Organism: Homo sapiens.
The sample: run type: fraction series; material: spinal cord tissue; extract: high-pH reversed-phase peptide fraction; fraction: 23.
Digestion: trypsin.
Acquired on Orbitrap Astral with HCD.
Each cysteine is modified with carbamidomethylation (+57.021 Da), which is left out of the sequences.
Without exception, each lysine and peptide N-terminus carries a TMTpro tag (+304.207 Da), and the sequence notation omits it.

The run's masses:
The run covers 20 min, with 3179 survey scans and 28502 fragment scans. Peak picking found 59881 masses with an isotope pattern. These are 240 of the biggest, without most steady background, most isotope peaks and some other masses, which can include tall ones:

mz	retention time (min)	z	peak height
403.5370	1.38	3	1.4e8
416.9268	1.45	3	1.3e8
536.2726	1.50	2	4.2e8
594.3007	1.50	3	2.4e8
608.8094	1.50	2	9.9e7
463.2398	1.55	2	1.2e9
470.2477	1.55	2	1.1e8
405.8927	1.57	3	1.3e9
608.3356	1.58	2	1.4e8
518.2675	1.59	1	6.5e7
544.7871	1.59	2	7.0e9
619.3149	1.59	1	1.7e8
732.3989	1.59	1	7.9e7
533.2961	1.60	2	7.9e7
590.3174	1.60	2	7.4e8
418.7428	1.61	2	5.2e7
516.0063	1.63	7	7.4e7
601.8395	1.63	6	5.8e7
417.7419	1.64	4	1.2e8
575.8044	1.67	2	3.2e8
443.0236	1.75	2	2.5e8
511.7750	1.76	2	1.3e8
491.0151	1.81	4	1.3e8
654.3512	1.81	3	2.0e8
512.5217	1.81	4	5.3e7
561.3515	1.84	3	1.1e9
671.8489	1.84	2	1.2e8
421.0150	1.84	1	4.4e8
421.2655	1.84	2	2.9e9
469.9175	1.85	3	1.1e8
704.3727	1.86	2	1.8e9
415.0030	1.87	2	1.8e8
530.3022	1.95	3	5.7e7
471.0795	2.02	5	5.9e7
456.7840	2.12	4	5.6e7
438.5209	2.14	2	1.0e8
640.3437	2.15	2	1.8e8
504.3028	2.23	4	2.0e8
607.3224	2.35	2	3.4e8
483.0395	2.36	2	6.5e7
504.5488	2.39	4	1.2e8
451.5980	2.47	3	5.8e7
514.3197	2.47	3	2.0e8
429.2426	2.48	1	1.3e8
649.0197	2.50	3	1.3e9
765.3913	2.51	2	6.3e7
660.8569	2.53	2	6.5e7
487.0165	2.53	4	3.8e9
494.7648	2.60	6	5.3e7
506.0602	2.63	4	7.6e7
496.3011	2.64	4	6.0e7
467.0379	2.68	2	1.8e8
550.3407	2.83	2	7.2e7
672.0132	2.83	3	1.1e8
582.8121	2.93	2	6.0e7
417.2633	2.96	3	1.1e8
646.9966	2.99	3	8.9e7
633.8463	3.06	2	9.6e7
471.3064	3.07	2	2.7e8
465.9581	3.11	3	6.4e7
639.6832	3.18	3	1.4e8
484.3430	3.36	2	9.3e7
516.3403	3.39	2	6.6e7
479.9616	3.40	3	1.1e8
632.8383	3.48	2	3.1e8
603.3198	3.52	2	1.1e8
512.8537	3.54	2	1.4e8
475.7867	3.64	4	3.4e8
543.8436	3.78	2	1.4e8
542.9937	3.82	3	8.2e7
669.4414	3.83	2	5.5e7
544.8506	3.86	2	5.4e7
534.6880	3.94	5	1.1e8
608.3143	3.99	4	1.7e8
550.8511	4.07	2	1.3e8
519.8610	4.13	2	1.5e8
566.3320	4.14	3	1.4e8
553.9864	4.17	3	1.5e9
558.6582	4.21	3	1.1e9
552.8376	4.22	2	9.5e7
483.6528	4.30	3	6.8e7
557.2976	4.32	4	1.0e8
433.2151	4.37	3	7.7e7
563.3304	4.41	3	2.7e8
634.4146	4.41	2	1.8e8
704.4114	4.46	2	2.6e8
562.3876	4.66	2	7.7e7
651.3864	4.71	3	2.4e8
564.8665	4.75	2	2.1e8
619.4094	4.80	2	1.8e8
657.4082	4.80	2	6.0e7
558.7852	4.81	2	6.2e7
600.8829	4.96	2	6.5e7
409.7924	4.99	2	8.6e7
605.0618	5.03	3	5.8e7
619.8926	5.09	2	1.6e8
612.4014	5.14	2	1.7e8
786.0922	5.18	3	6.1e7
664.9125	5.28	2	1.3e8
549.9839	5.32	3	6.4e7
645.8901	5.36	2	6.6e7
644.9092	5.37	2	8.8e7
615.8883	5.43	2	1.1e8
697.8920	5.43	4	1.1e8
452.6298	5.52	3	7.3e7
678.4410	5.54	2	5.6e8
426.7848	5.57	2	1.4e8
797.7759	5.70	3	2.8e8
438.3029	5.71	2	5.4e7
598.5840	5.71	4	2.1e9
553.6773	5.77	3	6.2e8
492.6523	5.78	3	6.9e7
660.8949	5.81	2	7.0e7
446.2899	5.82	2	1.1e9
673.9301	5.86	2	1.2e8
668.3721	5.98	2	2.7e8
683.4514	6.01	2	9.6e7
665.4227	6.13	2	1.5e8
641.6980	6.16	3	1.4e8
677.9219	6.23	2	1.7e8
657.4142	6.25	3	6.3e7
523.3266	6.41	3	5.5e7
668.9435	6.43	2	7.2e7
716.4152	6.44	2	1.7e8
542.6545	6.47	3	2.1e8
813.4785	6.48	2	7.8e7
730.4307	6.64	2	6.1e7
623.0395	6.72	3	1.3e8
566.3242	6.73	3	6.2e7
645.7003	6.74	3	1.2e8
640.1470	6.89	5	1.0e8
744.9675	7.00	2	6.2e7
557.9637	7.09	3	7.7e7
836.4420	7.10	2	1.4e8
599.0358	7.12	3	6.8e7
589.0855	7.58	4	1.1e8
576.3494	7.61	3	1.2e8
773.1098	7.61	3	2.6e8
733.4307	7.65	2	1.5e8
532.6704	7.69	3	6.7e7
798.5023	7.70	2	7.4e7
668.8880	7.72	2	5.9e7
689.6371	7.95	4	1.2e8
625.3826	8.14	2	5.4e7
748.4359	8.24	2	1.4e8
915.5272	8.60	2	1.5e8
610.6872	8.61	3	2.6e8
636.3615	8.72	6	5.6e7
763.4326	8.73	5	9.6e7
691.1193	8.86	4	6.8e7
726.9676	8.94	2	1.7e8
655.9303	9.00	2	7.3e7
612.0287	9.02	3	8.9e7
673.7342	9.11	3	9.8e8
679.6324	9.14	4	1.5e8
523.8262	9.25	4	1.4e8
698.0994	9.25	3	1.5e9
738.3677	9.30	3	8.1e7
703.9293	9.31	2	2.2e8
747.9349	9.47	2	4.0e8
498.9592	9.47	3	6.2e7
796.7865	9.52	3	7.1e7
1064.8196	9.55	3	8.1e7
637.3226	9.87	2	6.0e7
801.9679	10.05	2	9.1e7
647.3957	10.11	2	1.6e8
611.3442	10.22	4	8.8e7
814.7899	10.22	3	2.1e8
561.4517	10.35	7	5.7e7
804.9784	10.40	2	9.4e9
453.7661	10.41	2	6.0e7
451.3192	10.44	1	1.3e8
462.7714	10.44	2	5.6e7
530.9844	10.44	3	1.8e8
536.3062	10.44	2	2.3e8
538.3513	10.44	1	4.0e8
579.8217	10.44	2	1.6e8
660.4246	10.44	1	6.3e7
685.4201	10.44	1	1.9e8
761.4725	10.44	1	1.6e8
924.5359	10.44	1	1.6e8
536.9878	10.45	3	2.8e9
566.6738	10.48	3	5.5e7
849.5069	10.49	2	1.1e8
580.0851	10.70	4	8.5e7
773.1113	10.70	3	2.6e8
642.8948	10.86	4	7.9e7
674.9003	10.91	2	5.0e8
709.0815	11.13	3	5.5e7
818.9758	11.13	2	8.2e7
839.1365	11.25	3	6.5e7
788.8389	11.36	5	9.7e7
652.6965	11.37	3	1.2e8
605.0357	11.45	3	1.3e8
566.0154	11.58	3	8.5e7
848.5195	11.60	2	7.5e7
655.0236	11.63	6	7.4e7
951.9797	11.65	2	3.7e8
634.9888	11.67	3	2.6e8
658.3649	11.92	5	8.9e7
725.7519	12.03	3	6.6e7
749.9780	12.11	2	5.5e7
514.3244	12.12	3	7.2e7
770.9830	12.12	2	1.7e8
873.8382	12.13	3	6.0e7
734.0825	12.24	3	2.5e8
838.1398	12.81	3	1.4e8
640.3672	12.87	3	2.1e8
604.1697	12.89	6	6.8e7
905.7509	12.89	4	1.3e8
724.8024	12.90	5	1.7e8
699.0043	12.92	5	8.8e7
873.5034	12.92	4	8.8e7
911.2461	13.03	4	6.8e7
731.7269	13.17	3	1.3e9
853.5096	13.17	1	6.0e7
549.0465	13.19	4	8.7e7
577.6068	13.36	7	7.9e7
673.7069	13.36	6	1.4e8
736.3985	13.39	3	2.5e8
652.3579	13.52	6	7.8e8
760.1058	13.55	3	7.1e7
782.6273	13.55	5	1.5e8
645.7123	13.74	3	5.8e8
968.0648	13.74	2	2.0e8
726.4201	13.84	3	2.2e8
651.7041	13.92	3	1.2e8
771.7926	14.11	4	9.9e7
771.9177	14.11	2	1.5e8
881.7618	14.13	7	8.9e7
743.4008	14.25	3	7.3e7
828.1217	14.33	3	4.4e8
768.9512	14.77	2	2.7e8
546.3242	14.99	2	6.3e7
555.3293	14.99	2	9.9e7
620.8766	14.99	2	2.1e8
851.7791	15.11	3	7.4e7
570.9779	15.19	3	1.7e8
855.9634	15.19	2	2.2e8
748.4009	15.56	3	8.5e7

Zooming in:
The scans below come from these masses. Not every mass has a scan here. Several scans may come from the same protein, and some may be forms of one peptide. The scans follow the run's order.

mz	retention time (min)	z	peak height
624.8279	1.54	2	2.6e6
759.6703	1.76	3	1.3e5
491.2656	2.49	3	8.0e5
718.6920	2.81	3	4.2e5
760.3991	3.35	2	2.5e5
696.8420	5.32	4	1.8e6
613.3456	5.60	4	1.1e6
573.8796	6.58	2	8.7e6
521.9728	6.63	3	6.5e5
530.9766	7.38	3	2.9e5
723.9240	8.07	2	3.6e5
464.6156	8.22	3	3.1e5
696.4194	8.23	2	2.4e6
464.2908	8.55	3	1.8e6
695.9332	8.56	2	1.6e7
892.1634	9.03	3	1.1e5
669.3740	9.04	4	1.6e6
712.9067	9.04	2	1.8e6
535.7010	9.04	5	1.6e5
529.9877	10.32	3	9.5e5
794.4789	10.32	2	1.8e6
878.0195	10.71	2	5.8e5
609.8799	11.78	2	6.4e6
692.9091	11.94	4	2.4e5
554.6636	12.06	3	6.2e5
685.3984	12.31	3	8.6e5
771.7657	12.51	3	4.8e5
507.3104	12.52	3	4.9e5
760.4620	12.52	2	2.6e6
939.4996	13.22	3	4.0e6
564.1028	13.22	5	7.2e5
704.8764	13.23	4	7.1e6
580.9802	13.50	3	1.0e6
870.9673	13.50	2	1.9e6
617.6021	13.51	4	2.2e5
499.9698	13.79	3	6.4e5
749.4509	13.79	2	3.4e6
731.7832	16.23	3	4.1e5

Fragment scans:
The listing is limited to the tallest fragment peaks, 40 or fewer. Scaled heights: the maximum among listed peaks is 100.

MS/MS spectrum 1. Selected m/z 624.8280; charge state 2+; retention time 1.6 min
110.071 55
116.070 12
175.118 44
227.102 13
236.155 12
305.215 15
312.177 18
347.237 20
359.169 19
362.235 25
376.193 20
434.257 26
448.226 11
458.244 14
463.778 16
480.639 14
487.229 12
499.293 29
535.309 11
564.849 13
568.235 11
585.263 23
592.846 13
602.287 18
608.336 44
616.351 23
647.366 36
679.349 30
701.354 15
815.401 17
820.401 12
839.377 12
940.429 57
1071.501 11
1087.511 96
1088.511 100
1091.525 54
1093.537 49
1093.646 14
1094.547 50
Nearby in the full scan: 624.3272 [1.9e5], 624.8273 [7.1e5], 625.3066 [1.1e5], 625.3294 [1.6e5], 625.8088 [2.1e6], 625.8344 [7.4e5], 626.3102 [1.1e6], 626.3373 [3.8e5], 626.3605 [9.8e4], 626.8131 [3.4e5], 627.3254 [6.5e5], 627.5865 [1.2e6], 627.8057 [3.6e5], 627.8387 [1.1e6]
Possible identities: {"ENVPENSR": "99%"}
Source protein: Adapter SH3BGRL (SH3BGRL, O75368)
Annotation:
175.12,y1
305.22,cleaved tag
359.17,y3-NH3
376.19,y3
434.26,b1
487.23,y4-H2O
585.26,y5-NH3
602.29,y5
647.37,b3
701.35,y6
815.40,y7

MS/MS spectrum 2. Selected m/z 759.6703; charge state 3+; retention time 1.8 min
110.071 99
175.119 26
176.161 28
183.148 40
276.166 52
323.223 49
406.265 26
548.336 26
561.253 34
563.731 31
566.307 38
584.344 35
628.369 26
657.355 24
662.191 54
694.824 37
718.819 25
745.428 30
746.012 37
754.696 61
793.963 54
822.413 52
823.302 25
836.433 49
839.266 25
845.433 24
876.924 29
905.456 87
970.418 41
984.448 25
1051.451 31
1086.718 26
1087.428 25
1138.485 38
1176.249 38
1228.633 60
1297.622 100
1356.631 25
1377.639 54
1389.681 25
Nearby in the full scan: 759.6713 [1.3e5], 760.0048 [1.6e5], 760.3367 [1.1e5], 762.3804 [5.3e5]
Possible identities: {"EQFCDHPLEHCEDTR": "90%"}
Source protein: Ankyrin repeat and SOCS box protein 1 (ASB1, Q9Y576)
Annotation:
110.07,imm H
175.12,y1
276.17,y2
406.27,a1
561.25,b6++
984.45,b5
1138.49,y9-H2O

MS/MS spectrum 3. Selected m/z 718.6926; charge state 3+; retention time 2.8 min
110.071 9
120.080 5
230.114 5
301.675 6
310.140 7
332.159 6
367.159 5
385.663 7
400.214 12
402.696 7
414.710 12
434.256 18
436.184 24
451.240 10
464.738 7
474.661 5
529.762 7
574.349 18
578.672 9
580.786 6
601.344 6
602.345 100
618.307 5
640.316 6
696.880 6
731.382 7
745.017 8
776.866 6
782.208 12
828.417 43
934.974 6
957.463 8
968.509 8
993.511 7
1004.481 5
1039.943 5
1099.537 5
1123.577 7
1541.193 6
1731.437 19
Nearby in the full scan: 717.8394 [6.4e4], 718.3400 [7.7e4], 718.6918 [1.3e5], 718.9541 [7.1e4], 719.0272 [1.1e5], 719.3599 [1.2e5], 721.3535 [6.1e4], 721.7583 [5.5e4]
Possible identities: {"EPAPPN(deam)GSAAEPPTEAASR": "85%"}
Source protein: Paralemmin-1 (PALM, O75781)
Annotation:
230.11,int. SAA
310.14,int. PPN(deam)
367.16,int. PPN(deam)G
414.71,y8++
434.26,b1
574.35,a3
602.35,b3
776.87,y16++
828.42,y8
957.46,y9
968.51,b7
1099.54,y11

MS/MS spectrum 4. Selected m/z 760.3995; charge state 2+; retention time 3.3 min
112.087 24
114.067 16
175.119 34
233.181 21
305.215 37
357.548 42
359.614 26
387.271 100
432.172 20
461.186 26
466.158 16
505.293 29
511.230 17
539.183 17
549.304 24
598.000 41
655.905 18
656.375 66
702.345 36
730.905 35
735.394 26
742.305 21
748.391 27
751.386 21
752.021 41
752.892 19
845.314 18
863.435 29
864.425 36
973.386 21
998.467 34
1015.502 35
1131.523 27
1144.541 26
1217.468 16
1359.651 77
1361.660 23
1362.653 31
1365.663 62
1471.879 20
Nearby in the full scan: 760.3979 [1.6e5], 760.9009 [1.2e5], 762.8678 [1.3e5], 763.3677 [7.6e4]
Possible identities: {"AETEEGPDVLR": "99%"}
Source protein: Protein transport protein Sec23A (SEC23A, Q15436)
Annotation:
112.09,imm R-NH3
175.12,y1
305.22,cleaved tag
387.27,y3
505.29,b2
656.38,y6
751.39,prec-H2O++
864.43,b5
998.47,y9-NH3
1015.50,y9
1144.54,y10

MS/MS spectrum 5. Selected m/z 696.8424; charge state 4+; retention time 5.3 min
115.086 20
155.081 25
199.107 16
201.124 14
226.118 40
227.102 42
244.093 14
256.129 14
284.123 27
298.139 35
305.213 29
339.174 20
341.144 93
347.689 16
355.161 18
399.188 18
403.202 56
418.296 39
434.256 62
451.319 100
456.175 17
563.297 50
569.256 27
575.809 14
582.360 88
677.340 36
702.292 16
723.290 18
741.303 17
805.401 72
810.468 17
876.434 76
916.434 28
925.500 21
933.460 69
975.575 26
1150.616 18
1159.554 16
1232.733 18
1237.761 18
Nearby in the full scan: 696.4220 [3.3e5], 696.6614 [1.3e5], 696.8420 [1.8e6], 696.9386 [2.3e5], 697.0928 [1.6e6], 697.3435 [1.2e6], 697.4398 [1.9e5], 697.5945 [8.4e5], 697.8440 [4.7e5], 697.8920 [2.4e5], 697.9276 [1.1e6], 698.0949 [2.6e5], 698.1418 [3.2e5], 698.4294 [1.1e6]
Possible identities: {"EENQAGPEATTSDPQDLDMK": "99%"}
Source protein: Paralemmin-1 (PALM, O75781)
Annotation:
155.08,int. GP
199.11,int. PE-CO
226.12,int. PQ
227.10,int. PE
244.09,int. EN
284.12,int. GPE
298.14,int. PEA
305.21,cleaved tag
341.14,int. DPQ
355.16,int. AGPE
399.19,int. PEAT
434.26,b1
451.32,y1
456.18,int. DPQD
563.30,b2
569.26,int. PQDLD
575.81,y7++
582.36,y2
677.34,b3
805.40,b4
810.47,y4
876.43,b5
916.43,b6-NH3
925.50,y5
933.46,b6
1150.62,y7
1159.55,b8

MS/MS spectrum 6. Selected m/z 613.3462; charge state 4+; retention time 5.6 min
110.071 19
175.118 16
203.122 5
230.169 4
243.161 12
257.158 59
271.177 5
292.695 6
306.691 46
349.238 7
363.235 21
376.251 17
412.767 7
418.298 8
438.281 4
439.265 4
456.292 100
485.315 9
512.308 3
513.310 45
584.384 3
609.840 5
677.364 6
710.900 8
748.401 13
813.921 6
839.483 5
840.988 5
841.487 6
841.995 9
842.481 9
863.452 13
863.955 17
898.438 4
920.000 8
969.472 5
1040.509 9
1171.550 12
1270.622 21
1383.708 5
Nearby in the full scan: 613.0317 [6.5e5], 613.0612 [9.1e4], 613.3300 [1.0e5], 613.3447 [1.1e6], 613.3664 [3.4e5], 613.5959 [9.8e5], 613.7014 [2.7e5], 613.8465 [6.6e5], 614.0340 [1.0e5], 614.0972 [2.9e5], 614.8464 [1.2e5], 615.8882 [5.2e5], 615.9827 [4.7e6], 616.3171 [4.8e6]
Possible identities: {"AHVIVMAATNRPNSIDPALR": "90%"}
Source protein: Transitional endoplasmic reticulum ATPase (VCP, P55072)
Annotation:
110.07,imm H
175.12,y1
257.16,b2++
271.18,y2-NH3
306.69,b3++
363.24,b4++
376.25,b1
412.77,b5++
438.28,y4-H2O
439.27,y4-NH3
456.29,y4
485.32,a2
513.31,b2
584.38,a3
677.36,y12++
748.40,y14++
813.92,y15++
863.45,y16++
863.96,y16++ iso1
920.00,y17++

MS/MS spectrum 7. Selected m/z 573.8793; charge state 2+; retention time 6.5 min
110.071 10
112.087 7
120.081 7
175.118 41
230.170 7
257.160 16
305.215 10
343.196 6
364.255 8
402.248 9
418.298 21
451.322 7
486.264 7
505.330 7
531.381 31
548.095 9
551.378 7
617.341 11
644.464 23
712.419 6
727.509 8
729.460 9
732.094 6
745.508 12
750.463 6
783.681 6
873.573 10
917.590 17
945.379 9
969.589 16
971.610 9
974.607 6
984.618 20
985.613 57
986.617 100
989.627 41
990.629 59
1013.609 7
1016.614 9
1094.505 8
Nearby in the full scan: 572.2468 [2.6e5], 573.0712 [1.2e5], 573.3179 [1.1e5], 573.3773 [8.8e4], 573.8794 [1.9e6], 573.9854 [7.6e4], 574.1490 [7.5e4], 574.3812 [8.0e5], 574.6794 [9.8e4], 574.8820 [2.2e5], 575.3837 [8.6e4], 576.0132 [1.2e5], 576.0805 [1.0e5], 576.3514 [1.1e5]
Possible identities: {"LIITQVR": "75%", "LLLTQVR": "25%"}
Source protein: Leucine-rich PPR motif-containing protein, mitochondrial (LRPPRC, P42704) (or a close relative)
Annotation for the leading candidate:
112.09,imm R-NH3
175.12,y1
257.16,y2-NH3
305.22,cleaved tag
343.20,int. ITQ
402.25,y3
418.30,b1
486.26,y4-NH3
531.38,b2
644.46,b3
727.51,b4-H2O
729.46,y6
745.51,b4
873.57,b5

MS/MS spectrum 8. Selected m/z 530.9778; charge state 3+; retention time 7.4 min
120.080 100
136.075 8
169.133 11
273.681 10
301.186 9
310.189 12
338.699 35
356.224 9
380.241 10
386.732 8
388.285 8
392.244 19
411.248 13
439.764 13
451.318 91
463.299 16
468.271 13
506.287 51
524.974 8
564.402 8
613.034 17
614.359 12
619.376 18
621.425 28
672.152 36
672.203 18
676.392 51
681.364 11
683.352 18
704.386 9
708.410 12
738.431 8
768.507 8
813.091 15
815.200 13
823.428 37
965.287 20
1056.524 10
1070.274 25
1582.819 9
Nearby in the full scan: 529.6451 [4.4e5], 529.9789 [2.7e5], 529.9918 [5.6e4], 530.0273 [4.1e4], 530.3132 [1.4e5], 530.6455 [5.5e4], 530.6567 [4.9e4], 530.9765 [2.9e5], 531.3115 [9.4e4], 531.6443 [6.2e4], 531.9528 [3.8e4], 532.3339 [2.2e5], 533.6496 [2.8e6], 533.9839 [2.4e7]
Possible identities: {"SNLGM(ox)FGIK": "99%"}
Source protein: Dihydrolipoyllysine-residue acetyltransferase component of pyruvate dehydrogenase complex, mitochondrial (DLAT, P10515)
Annotation:
120.08,imm F
392.24,b1
451.32,y1
506.29,b2
524.97,prec-H2O+++
564.40,y2
619.38,b3
621.43,y3
676.39,b4
823.43,b5

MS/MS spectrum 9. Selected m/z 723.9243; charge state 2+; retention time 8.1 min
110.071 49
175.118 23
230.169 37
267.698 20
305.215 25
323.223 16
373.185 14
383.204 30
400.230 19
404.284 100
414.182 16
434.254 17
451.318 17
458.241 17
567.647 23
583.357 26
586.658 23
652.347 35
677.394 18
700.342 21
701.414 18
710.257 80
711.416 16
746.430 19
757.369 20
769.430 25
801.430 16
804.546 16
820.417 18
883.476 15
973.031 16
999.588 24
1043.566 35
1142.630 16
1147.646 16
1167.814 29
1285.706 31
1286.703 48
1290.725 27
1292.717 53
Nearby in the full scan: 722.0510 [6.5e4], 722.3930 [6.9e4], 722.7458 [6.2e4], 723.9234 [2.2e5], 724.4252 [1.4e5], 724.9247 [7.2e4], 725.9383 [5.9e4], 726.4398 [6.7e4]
Possible identities: {"VLCIASVPGAR": "65%"}
Source protein: C-Jun-amino-terminal kinase-interacting protein 4 (SPAG9, O60271), if the peptide is right
Annotation:
175.12,y1
305.22,cleaved tag
383.20,y4-NH3
400.23,y4
404.28,b1
458.24,int. LCIA
677.39,b3
1043.57,y10

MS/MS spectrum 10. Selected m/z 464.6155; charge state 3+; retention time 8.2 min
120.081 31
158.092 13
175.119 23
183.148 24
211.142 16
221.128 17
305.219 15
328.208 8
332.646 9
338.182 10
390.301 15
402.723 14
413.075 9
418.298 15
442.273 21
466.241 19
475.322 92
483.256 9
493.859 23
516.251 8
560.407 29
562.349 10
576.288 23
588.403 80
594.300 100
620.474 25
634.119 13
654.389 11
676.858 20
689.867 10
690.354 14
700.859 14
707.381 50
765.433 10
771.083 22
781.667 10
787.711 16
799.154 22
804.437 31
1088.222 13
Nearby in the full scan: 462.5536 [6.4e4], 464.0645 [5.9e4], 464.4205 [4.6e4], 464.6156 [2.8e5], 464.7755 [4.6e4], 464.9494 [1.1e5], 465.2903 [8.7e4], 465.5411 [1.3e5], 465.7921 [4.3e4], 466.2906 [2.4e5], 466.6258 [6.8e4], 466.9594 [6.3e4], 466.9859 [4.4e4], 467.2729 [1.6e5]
Possible identities: {"LGLPLQQYR": "99%"}
Source protein: Protein phosphatase Slingshot homolog 3 (SSH3, Q8TE77)
Annotation:
158.09,y1-NH3
175.12,y1
183.15,int. LP-CO
211.14,int. LP
338.18,y2
390.30,a1
402.72,y6++
418.30,b1
466.24,y3
475.32,b2
560.41,a3
576.29,y4-H2O
588.40,b3
594.30,y4
690.35,y5-NH3
707.38,y5
804.44,y6

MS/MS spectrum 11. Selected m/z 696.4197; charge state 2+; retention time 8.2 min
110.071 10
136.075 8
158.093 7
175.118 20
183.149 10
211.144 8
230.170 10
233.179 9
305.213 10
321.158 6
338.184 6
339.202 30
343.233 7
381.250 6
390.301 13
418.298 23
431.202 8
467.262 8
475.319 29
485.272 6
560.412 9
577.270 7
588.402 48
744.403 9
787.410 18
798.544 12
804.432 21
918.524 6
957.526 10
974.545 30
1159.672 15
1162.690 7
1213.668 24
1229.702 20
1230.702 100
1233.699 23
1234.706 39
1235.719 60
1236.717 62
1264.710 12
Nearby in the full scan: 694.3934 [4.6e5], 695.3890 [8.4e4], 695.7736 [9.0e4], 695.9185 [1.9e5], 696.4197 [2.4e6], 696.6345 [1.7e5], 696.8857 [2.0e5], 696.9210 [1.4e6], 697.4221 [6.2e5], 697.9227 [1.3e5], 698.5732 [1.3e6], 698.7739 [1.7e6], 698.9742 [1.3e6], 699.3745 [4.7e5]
Same neutral mass as scan 10, at another charge and at about the same time. Recurring here: scan 10's b1, b2, b3, y1, y2 and y6.
Possible identities: {"LGLPLQQYR": "99%"}
Source protein: Protein phosphatase Slingshot homolog 3 (SSH3, Q8TE77)
Annotation:
136.08,imm Y
158.09,y1-NH3
175.12,y1
305.21,cleaved tag
321.16,y2-NH3
338.18,y2
339.20,int. PLQ
381.25,int. GLPL
390.30,a1
418.30,b1
467.26,int. PLQQ
475.32,b2
560.41,a3
577.27,y4-NH3
588.40,b3
787.41,y6-NH3
798.54,b5
804.43,y6
957.53,y8-NH3
974.55,y8

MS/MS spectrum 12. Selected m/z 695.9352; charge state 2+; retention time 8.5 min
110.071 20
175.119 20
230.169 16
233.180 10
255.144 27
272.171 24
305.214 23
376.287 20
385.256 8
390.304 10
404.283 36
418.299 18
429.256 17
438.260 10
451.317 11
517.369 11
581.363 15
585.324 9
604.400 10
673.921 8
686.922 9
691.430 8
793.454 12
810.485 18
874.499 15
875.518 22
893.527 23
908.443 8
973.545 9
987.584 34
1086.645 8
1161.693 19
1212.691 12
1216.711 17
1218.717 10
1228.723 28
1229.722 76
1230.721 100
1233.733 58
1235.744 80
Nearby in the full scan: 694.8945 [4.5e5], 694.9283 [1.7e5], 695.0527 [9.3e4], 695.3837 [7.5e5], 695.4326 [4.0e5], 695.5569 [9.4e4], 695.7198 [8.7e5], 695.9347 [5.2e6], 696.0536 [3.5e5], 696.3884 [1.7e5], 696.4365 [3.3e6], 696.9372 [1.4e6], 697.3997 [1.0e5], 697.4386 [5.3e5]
Possible identities: {"VLSSTTLLPR": "99%"}
Source protein: Paralemmin-1 (PALM, O75781)
Annotation:
175.12,y1
255.14,y2-NH3
272.17,y2
305.21,cleaved tag
376.29,a1
385.26,y3
404.28,b1
517.37,b2
604.40,b3
686.92,prec-H2O++
691.43,b4
874.50,y8
875.52,b6-H2O
893.53,b6
987.58,y9

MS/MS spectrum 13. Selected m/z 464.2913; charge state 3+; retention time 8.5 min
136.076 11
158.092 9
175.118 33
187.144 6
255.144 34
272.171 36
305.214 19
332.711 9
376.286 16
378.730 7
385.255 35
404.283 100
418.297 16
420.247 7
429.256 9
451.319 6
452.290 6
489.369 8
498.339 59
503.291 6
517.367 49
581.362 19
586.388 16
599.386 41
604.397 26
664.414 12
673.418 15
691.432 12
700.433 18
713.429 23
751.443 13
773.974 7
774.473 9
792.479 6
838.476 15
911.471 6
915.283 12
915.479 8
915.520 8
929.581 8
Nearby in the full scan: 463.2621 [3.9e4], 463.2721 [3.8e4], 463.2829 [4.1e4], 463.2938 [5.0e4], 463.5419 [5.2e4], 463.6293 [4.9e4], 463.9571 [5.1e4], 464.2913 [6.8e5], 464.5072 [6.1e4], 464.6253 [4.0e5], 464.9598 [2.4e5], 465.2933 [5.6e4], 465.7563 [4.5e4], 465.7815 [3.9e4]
Same neutral mass as scan 12, in a different charge state and at about the same time. The peaks in common include that scan's b1, b2, b3, b4, y1, y2 and y3.
Possible identities: {"VLSSTTLLPR": "99%"}
Source protein: Paralemmin-1 (PALM, O75781)
Annotation:
158.09,y1-NH3
175.12,y1
255.14,y2-NH3
272.17,y2
305.21,cleaved tag
376.29,a1
385.26,y3
404.28,b1
489.37,a2
498.34,y4
517.37,b2
586.39,b3-H2O
599.39,y5
604.40,b3
673.42,b4-H2O
691.43,b4
700.43,y6
774.47,b5-H2O
792.48,b5

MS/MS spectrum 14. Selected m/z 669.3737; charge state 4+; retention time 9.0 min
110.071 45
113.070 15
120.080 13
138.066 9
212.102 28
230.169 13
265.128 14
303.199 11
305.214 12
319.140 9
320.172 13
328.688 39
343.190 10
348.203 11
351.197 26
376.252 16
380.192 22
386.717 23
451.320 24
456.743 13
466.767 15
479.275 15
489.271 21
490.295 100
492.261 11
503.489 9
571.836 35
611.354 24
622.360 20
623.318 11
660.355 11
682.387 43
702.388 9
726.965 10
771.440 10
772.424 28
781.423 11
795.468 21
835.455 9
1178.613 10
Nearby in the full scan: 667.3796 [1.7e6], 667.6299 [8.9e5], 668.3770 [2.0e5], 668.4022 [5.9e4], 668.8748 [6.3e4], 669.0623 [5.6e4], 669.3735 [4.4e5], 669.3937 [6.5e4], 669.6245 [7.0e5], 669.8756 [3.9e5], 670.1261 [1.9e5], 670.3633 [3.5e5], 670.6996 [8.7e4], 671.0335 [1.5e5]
Possible identities: {"ANPNAR(cit)ALNGFTPLHIACK": "90%", "ANPNARALN(deam)GFTPLHIACK": "5%"}
Source protein: Ankyrin-2 (ANK2, Q01484)
Annotation for the leading candidate:
110.07,imm H
120.08,imm F
212.10,int. NP
305.21,cleaved tag
319.14,int. NGF
348.20,int. PLH
376.25,b1
451.32,y1
456.74,b6-NH3++
466.77,y5++
490.30,b2
492.26,b7-NH3++
571.84,y7++
611.35,y2
622.36,y8++
682.39,y3
772.42,b5
781.42,y11++
795.47,y4

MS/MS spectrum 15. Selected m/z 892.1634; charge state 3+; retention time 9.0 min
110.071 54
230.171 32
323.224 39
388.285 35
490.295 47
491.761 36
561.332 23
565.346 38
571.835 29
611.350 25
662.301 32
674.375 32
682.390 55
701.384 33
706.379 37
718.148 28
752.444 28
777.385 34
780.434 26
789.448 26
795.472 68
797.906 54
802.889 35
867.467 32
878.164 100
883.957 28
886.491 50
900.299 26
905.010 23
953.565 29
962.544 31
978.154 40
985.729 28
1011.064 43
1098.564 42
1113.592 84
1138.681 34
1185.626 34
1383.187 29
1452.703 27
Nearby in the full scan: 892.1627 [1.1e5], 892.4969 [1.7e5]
The same neutral mass as scan 14, in a different charge state and at about the same time. A modification may sit on another residue here, which would move the fragments between the two sites. The peaks in common include that scan's b2, y2, y3, y4 and y7++.
Possible identities: {"ANPNARALN(deam)GFTPLHIACK": "70%"}
Source protein: Ankyrin-2 (ANK2, Q01484), if the peptide is right
Annotation:
110.07,imm H
490.30,b2
571.84,y7++
611.35,y2
682.39,y3
701.38,b4
795.47,y4
886.49,prec-NH3+++

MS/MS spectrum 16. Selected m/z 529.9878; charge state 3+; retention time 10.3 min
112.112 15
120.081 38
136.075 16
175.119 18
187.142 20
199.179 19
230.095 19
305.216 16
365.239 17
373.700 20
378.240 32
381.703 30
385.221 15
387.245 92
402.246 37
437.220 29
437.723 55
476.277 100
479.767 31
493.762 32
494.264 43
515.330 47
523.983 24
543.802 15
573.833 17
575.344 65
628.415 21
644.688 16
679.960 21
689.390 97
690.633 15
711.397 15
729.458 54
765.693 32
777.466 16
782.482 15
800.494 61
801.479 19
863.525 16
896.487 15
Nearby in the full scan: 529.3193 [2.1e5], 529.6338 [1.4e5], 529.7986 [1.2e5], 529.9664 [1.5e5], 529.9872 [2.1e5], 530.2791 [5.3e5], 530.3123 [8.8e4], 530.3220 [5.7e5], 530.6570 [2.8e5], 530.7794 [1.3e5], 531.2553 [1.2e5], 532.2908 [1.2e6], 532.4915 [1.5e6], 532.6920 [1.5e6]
Possible identities: {"GNVNVATLLLNR": "99%"}
Source protein: Ankyrin-2 (ANK2, Q01484)
Annotation:
175.12,y1
305.22,cleaved tag
365.24,y6++
385.22,y3-NH3
402.25,y3
476.28,b2
515.33,y4
523.98,prec-H2O+++
575.34,b3
628.42,y5
689.39,b4
729.46,y6
782.48,y7-H2O
800.49,y7

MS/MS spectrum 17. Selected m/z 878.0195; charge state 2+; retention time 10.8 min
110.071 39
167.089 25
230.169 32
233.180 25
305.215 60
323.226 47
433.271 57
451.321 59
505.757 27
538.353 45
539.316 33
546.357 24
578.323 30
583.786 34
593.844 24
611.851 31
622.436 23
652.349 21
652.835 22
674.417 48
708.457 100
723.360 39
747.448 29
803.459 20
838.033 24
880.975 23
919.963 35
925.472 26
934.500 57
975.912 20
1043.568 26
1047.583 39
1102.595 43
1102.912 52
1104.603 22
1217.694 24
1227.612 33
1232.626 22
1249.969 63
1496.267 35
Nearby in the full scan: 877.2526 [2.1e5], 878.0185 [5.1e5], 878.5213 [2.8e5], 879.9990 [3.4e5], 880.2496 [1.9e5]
Possible identities: {"QLQEMLGLSK": "99%"}
Source protein: Protein transport protein Sec23A (SEC23A, Q15436)
Annotation:
305.22,cleaved tag
433.27,b1
451.32,y1
538.35,y2
546.36,b2
674.42,b3
708.46,y4
803.46,b4
934.50,b5
1047.58,b6
1104.60,b7
1217.69,b8

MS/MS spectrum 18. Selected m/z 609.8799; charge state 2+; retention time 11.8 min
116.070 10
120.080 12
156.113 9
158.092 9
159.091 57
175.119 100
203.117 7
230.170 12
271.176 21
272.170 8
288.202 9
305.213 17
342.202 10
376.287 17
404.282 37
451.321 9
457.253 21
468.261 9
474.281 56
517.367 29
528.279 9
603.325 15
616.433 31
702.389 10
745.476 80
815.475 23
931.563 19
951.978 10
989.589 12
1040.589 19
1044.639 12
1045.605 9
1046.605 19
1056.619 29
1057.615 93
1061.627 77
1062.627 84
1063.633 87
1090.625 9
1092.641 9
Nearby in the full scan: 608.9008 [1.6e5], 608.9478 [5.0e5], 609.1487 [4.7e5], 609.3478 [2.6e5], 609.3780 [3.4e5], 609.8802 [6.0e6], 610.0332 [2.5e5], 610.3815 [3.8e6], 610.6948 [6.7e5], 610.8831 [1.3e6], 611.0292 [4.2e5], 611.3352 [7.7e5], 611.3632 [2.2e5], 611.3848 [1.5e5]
Possible identities: {"VLVEWLR": "99%"}
Source protein: Protein farnesyltransferase/geranylgeranyltransferase type-1 subunit alpha (FNTA, P49354)
Annotation:
158.09,y1-NH3
159.09,imm W
175.12,y1
271.18,y2-NH3
288.20,y2
305.21,cleaved tag
342.20,int. LVE
376.29,a1
404.28,b1
457.25,y3-NH3
474.28,y3
517.37,b2
528.28,int. LVEW
603.33,y4
616.43,b3
702.39,y5
745.48,b4
815.48,y6
931.56,b5
1044.64,b6

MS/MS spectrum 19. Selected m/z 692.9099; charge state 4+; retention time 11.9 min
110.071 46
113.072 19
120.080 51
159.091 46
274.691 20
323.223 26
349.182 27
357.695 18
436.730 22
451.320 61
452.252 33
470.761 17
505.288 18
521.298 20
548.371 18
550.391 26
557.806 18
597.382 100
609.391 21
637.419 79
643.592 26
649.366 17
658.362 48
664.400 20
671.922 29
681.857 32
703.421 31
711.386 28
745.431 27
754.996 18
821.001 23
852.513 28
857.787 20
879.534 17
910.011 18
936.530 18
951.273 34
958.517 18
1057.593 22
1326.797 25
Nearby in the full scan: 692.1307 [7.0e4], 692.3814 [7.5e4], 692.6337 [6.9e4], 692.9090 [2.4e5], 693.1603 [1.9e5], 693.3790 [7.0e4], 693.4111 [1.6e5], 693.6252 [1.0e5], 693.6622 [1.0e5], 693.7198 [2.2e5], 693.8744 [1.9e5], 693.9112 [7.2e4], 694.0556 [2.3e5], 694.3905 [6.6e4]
Possible identities: {"M(ox)PVIKPDIANWELSVK": "99%"}
Source protein: Propionyl-CoA carboxylase alpha chain, mitochondrial (PCCA, P05165)
Annotation:
159.09,imm W
451.32,y1
452.25,b1
521.30,a2
550.39,y2
597.38,b5++
637.42,y3
703.42,b7++
852.51,b10++
879.53,y5
936.53,b11-H2O++
1057.59,b13-H2O++

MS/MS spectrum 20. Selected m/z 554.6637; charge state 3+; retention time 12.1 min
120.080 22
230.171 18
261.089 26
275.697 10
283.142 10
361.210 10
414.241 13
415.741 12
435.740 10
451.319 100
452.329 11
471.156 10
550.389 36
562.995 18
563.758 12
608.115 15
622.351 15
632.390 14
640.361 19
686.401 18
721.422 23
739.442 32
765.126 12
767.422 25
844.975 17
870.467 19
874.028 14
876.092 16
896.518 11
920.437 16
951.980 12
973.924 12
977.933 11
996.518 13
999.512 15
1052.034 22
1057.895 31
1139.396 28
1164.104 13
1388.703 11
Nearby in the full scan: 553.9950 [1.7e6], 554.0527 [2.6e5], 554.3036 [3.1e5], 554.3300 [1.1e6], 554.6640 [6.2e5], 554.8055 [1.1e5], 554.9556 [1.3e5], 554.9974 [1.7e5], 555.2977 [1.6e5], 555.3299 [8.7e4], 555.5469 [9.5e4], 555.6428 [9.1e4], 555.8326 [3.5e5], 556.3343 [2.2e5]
Possible identities: {"SFTVMELVK": "99%"}
Source protein: Endoribonuclease LACTB2 (LACTB2, Q53H82)
Annotation:
120.08,imm F
275.70,y2++
451.32,y1
550.39,y2
622.35,b3-H2O
640.36,b3
721.42,b4-H2O
870.47,b5
999.51,b6

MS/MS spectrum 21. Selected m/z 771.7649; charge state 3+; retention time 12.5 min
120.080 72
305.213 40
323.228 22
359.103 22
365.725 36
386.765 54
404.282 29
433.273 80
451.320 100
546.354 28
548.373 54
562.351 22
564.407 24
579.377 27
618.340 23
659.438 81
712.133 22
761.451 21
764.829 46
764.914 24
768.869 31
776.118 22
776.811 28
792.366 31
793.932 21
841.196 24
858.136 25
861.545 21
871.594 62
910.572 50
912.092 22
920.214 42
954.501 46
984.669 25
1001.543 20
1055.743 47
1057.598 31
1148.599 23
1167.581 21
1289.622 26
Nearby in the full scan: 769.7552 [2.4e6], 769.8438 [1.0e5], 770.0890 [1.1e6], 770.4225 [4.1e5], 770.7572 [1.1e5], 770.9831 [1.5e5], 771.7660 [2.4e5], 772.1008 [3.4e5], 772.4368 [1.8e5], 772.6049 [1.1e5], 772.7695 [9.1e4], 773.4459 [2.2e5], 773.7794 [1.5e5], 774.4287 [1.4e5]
Possible identities: {"QLILVLCSEENMQK": "99%"}
Source protein: Leucine-rich PPR motif-containing protein, mitochondrial (LRPPRC, P42704)
Annotation:
305.21,cleaved tag
433.27,b1
451.32,y1
546.35,b2
562.35,y2-NH3
579.38,y2
659.44,b3
871.59,b5
984.67,b6

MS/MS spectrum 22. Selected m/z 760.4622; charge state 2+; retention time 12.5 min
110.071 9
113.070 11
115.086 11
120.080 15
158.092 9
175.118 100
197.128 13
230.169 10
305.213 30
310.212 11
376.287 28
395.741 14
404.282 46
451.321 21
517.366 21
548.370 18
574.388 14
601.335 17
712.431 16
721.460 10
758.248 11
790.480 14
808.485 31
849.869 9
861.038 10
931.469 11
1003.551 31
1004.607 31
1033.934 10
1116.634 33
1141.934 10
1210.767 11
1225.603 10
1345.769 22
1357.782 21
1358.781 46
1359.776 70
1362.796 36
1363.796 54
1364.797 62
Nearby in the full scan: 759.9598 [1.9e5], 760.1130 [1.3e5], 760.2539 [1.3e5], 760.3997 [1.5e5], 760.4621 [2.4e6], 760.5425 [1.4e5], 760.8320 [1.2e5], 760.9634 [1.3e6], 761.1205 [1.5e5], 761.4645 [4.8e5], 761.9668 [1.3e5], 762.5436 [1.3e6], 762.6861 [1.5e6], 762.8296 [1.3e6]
Possible identities: {"VLGFSPVIIDR": "99%"}
Source protein: Isoform 2 of Caspase recruitment domain-containing protein 19 (CARD19, Q96LW7-2)
Annotation:
120.08,imm F
158.09,y1-NH3
175.12,y1
197.13,int. PV
305.21,cleaved tag
310.21,int. PVI
376.29,a1
404.28,b1
517.37,b2
574.39,b3
712.43,y6
721.46,b4
790.48,b5-H2O
808.49,b5
1003.55,y9
1004.61,b7
1116.63,y10

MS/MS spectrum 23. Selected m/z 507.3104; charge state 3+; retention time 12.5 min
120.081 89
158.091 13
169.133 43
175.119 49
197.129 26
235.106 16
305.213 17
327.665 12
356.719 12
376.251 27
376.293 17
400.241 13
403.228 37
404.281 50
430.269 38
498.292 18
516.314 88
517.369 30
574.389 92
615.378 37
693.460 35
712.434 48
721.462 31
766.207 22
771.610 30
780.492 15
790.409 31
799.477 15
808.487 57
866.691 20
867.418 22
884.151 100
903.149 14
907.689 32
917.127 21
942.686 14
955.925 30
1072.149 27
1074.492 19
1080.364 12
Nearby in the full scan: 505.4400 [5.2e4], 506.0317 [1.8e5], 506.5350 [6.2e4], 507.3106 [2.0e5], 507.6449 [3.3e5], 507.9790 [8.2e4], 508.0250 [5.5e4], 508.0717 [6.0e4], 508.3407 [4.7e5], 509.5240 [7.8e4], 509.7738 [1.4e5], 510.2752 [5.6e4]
Same neutral mass as scan 22, in a different charge state and at about the same time. Recurring here: that scan's b1, b2, b3, b4, b5, y1 and y6.
Possible identities: {"VLGFSPVIIDR": "99%"}
Source protein: Isoform 2 of Caspase recruitment domain-containing protein 19 (CARD19, Q96LW7-2)
Annotation:
120.08,imm F
158.09,y1-NH3
169.13,int. PV-CO
175.12,y1
197.13,int. PV
235.11,int. FS
305.21,cleaved tag
356.72,y6++
376.29,a1
400.24,y7++
403.23,y3
404.28,b1
516.31,y4
517.37,b2
574.39,b3
615.38,y5
693.46,a4
712.43,y6
721.46,b4
780.49,a5
799.48,y7
808.49,b5

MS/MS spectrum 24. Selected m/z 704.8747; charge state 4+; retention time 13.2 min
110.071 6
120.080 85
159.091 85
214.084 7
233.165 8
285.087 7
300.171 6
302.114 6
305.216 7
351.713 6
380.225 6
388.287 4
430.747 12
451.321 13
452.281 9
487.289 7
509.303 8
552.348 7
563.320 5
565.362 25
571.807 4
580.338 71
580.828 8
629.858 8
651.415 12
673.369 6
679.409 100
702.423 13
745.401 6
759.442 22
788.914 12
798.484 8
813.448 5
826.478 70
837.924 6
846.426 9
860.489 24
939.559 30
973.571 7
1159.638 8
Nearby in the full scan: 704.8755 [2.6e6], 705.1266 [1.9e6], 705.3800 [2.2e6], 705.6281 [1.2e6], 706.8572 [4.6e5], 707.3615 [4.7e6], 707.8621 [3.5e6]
Possible identities: {"FGAVFLWDSGSSVGEITGHNK": "99%"}
Source protein: WD repeat-containing protein 1 (WDR1, O75083)
Annotation:
110.07,imm H
120.08,imm F
159.09,imm W
300.17,int. LW
302.11,int. WD
305.22,cleaved tag
351.71,y3++
380.23,y4++
430.75,y5++
451.32,y1
452.28,b1
487.29,y6++
509.30,b2
552.35,a3
565.36,y2
571.81,y8-NH3++
580.34,b3
629.86,y9++
651.42,a4
673.37,y10++
679.41,b4
702.42,y3
745.40,y12++
759.44,y4
788.91,y13++
798.48,a5
826.48,b5
837.92,y14-NH3++
846.43,y14++
860.49,y5
939.56,b6
973.57,y6
1159.64,y8

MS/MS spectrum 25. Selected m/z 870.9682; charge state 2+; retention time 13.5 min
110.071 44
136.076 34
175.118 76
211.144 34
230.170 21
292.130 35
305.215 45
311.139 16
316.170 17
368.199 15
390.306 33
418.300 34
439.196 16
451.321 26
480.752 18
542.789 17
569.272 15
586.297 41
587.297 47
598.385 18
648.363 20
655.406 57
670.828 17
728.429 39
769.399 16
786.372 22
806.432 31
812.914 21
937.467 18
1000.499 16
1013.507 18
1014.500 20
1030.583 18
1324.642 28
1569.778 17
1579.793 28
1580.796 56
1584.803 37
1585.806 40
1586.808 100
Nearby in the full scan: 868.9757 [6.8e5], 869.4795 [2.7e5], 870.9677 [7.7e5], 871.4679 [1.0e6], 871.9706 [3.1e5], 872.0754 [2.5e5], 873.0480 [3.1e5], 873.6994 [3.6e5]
Possible identities: {"LFYQVAEYTFR": "98%"}
Source protein: N-acylglucosamine 2-epimerase (RENBP, P51606)
Annotation:
136.08,imm Y
175.12,y1
305.22,cleaved tag
390.31,a1
418.30,b1
439.20,int. FYQ
569.27,y4-NH3
586.30,y4
728.43,b3
786.37,y6
1013.51,y8

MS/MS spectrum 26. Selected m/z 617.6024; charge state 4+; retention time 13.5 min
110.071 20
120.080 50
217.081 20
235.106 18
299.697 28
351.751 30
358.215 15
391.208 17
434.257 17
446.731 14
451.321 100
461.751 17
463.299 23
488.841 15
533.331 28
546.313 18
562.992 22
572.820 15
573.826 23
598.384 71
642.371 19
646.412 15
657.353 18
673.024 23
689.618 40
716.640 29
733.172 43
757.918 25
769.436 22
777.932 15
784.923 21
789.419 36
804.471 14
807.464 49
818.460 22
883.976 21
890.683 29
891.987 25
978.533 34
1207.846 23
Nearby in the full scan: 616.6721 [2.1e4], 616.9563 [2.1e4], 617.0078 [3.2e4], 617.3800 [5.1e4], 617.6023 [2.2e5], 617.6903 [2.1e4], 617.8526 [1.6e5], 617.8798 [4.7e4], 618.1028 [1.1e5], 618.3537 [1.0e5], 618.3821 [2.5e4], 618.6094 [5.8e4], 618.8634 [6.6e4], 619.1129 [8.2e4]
Possible identities: {"EVICQVLHLGTVTDFK": "90%"}
Source protein: OX-2 membrane glycoprotein (CD200, P41217)
Annotation:
110.07,imm H
120.08,imm F
299.70,y2++
434.26,b1
451.32,y1
533.33,b2
598.38,y2
642.37,b8++
646.41,b3
769.44,b11-NH3++
777.93,b11++
818.46,b12-H2O++

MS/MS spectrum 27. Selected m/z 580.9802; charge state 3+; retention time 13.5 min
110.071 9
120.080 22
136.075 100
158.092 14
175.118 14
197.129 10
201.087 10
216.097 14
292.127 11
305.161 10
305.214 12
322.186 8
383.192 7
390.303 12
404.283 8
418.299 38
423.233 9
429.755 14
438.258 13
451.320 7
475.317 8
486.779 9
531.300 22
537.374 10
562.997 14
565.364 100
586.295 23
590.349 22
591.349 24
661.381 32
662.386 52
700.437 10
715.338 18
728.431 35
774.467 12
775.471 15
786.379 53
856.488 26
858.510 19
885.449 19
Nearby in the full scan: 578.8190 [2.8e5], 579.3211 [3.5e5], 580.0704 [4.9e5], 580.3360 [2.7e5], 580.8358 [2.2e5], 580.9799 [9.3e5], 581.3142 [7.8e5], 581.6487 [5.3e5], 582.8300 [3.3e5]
Same neutral mass as scan 25, in a different charge state and at about the same time. Shared peaks include scan 25's b1, b3, y1, y4 and y6.
Possible identities: {"LFYQVAEYTFR": "99%"}
Source protein: N-acylglucosamine 2-epimerase (RENBP, P51606)
Annotation:
120.08,imm F
136.08,imm Y
158.09,y1-NH3
175.12,y1
201.09,int. AE
292.13,int. YQ
305.16,y2-NH3
305.21,cleaved tag
322.19,y2
390.30,a1
418.30,b1
423.23,y3
537.37,a2
565.36,b2
586.30,y4
700.44,a3
715.34,y5
728.43,b3
786.38,y6
856.49,b4
885.45,y7

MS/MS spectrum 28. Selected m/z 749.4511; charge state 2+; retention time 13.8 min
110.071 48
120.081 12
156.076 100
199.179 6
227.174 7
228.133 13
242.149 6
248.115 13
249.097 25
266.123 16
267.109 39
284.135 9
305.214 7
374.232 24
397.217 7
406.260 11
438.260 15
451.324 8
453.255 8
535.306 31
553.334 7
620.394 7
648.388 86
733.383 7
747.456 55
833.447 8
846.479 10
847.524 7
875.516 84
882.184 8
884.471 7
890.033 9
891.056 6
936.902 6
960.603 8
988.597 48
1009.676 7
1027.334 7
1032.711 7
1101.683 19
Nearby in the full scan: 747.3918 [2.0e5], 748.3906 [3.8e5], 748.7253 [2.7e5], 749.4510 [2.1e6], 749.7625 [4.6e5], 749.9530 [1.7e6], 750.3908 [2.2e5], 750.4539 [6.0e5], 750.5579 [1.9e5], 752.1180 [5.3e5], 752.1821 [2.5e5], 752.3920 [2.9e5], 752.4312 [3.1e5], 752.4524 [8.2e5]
Possible identities: {"TEIVQLLLQH": "99%"}
Source protein: Ankyrin-2 (ANK2, Q01484)
Annotation:
110.07,imm H
156.08,y1
199.18,int. LL-CO
227.17,int. LL
228.13,int. VQ
242.15,int. QL
266.12,y2-H2O
267.11,y2-NH3
284.14,y2
305.21,cleaved tag
397.22,y3
406.26,b1
535.31,b2
620.39,a3
648.39,b3
747.46,b4
847.52,a5
875.52,b5
960.60,a6
988.60,b6
1101.68,b7

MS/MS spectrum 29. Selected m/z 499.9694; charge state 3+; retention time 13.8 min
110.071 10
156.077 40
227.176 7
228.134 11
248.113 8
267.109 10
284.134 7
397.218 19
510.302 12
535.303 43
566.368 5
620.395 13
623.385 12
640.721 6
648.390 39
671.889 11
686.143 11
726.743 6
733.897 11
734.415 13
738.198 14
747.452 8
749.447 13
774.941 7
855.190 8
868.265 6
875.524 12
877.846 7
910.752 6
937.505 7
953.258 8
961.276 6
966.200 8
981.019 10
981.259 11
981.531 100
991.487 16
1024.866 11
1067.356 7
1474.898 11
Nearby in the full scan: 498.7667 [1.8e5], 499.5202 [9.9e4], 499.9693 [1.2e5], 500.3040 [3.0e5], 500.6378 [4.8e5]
The same neutral mass as scan 28, at another charge and at about the same time. The peaks in common include that scan's b2, b3, b4, y1, y2 and y3.
Possible identities: {"TEIVQLLLQH": "99%"}
Source protein: Ankyrin-2 (ANK2, Q01484)
Annotation:
110.07,imm H
156.08,y1
227.18,int. LL
228.13,int. VQ
267.11,y2-NH3
284.13,y2
397.22,y3
510.30,y4
535.30,b2
620.40,a3
623.39,y5
648.39,b3
734.42,y6-NH3
747.45,b4
749.45,prec++

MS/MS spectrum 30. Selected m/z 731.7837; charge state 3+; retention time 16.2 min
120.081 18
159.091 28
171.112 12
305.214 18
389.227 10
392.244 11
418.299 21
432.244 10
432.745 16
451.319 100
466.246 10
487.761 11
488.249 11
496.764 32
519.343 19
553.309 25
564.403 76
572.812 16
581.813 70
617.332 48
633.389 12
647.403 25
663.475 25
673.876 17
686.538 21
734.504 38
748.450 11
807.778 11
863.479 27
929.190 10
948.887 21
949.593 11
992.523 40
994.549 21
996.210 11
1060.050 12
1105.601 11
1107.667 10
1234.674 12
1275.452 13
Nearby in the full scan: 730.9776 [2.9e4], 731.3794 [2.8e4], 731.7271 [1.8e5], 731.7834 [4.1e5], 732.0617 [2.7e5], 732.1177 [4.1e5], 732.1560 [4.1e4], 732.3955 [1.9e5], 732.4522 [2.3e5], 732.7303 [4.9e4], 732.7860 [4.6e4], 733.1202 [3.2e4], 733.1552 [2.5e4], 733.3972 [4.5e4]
Possible identities: {"LTQTDELGALLAVLK": "99%"}
Source protein: HEAT repeat-containing protein 6 (HEATR6, Q6AI08)
Annotation:
171.11,int. LG
305.21,cleaved tag
418.30,b1
451.32,y1
519.34,b2
564.40,y2
647.40,b3
663.48,y3
734.50,y4
748.45,b4
863.48,b5
992.52,b6
1105.60,b7

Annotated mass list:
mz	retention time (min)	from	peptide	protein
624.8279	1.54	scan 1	ENVPENSR	SH3BGRL
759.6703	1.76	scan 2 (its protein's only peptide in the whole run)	EQFCDHPLEHCEDTR	ASB1 (rests on one peptide)
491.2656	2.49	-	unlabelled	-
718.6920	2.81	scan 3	EPAPPN(deam)GSAAEPPTEAASR	PALM
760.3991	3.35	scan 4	AETEEGPDVLR	SEC23A
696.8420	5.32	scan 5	EENQAGPEATTSDPQDLDMK	PALM
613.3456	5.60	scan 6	AHVIVMAATNRPNSIDPALR	VCP
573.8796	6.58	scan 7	LIITQVR (I or L uncertain)	LRPPRC (or a close relative)
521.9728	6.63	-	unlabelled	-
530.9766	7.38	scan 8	SNLGM(ox)FGIK	DLAT
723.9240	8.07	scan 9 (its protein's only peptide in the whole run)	VLCIASVPGAR (uncertain)	SPAG9, if the peptide is right (rests on one peptide)
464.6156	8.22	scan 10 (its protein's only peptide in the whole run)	LGLPLQQYR	SSH3 (rests on one peptide)
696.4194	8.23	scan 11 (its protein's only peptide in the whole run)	LGLPLQQYR	SSH3 (rests on one peptide)
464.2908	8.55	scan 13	VLSSTTLLPR	PALM
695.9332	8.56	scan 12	VLSSTTLLPR	PALM
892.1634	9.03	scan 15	ANPNARALN(deam)GFTPLHIACK (uncertain)	ANK2, if the peptide is right
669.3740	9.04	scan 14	ANPNAR(cit)ALNGFTPLHIACK (site uncertain)	ANK2
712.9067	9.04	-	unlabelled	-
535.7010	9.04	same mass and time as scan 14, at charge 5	ANPNAR(cit)ALNGFTPLHIACK (site uncertain)	ANK2
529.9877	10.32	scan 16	GNVNVATLLLNR	ANK2
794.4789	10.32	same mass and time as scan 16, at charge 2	GNVNVATLLLNR	ANK2
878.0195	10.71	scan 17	QLQEMLGLSK	SEC23A
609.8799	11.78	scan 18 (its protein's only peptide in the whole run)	VLVEWLR	FNTA (rests on one peptide)
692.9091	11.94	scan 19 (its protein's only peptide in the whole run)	M(ox)PVIKPDIANWELSVK	PCCA (rests on one peptide)
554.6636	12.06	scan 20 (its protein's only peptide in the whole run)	SFTVMELVK	LACTB2 (rests on one peptide)
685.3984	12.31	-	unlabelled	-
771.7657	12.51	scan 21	QLILVLCSEENMQK	LRPPRC
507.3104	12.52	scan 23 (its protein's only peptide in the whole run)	VLGFSPVIIDR	CARD19 (rests on one peptide)
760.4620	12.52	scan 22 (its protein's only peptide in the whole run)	VLGFSPVIIDR	CARD19 (rests on one peptide)
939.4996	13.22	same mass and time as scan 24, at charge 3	FGAVFLWDSGSSVGEITGHNK	WDR1
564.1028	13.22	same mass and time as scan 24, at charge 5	FGAVFLWDSGSSVGEITGHNK	WDR1
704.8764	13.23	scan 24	FGAVFLWDSGSSVGEITGHNK	WDR1
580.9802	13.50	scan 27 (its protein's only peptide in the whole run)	LFYQVAEYTFR	RENBP (rests on one peptide)
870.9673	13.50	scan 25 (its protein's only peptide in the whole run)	LFYQVAEYTFR	RENBP (rests on one peptide)
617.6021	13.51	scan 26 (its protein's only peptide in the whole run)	EVICQVLHLGTVTDFK	CD200 (rests on one peptide)
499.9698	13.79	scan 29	TEIVQLLLQH	ANK2
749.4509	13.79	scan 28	TEIVQLLLQH	ANK2
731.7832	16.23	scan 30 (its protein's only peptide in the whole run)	LTQTDELGALLAVLK	HEATR6 (rests on one peptide)

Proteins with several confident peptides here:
- Scans 3, 5, 12 and 13: 3 peptides of Paralemmin-1 (PALM, O75781). These scans cover residues 187-196 and 339-377 of its 387 residues.
- Scans 4 and 17: 2 peptides of Protein transport protein Sec23A (SEC23A, Q15436). These scans cover residues 199-208 and 534-544 of its 765 residues.
- Scans 7 and 21: 2 peptides of Leucine-rich PPR motif-containing protein, mitochondrial (LRPPRC, P42704). These scans cover residues 684-697 and 1110-1116 of its 1394 residues. 1 of the peptides could also come from a close relative.
- Scans 14, 16, 28 and 29: 3 peptides of Ankyrin-2 (ANK2, Q01484). These scans cover residues 244-255, 389-407 and 510-519 of its 3957 residues. Scan 15 may belong here too.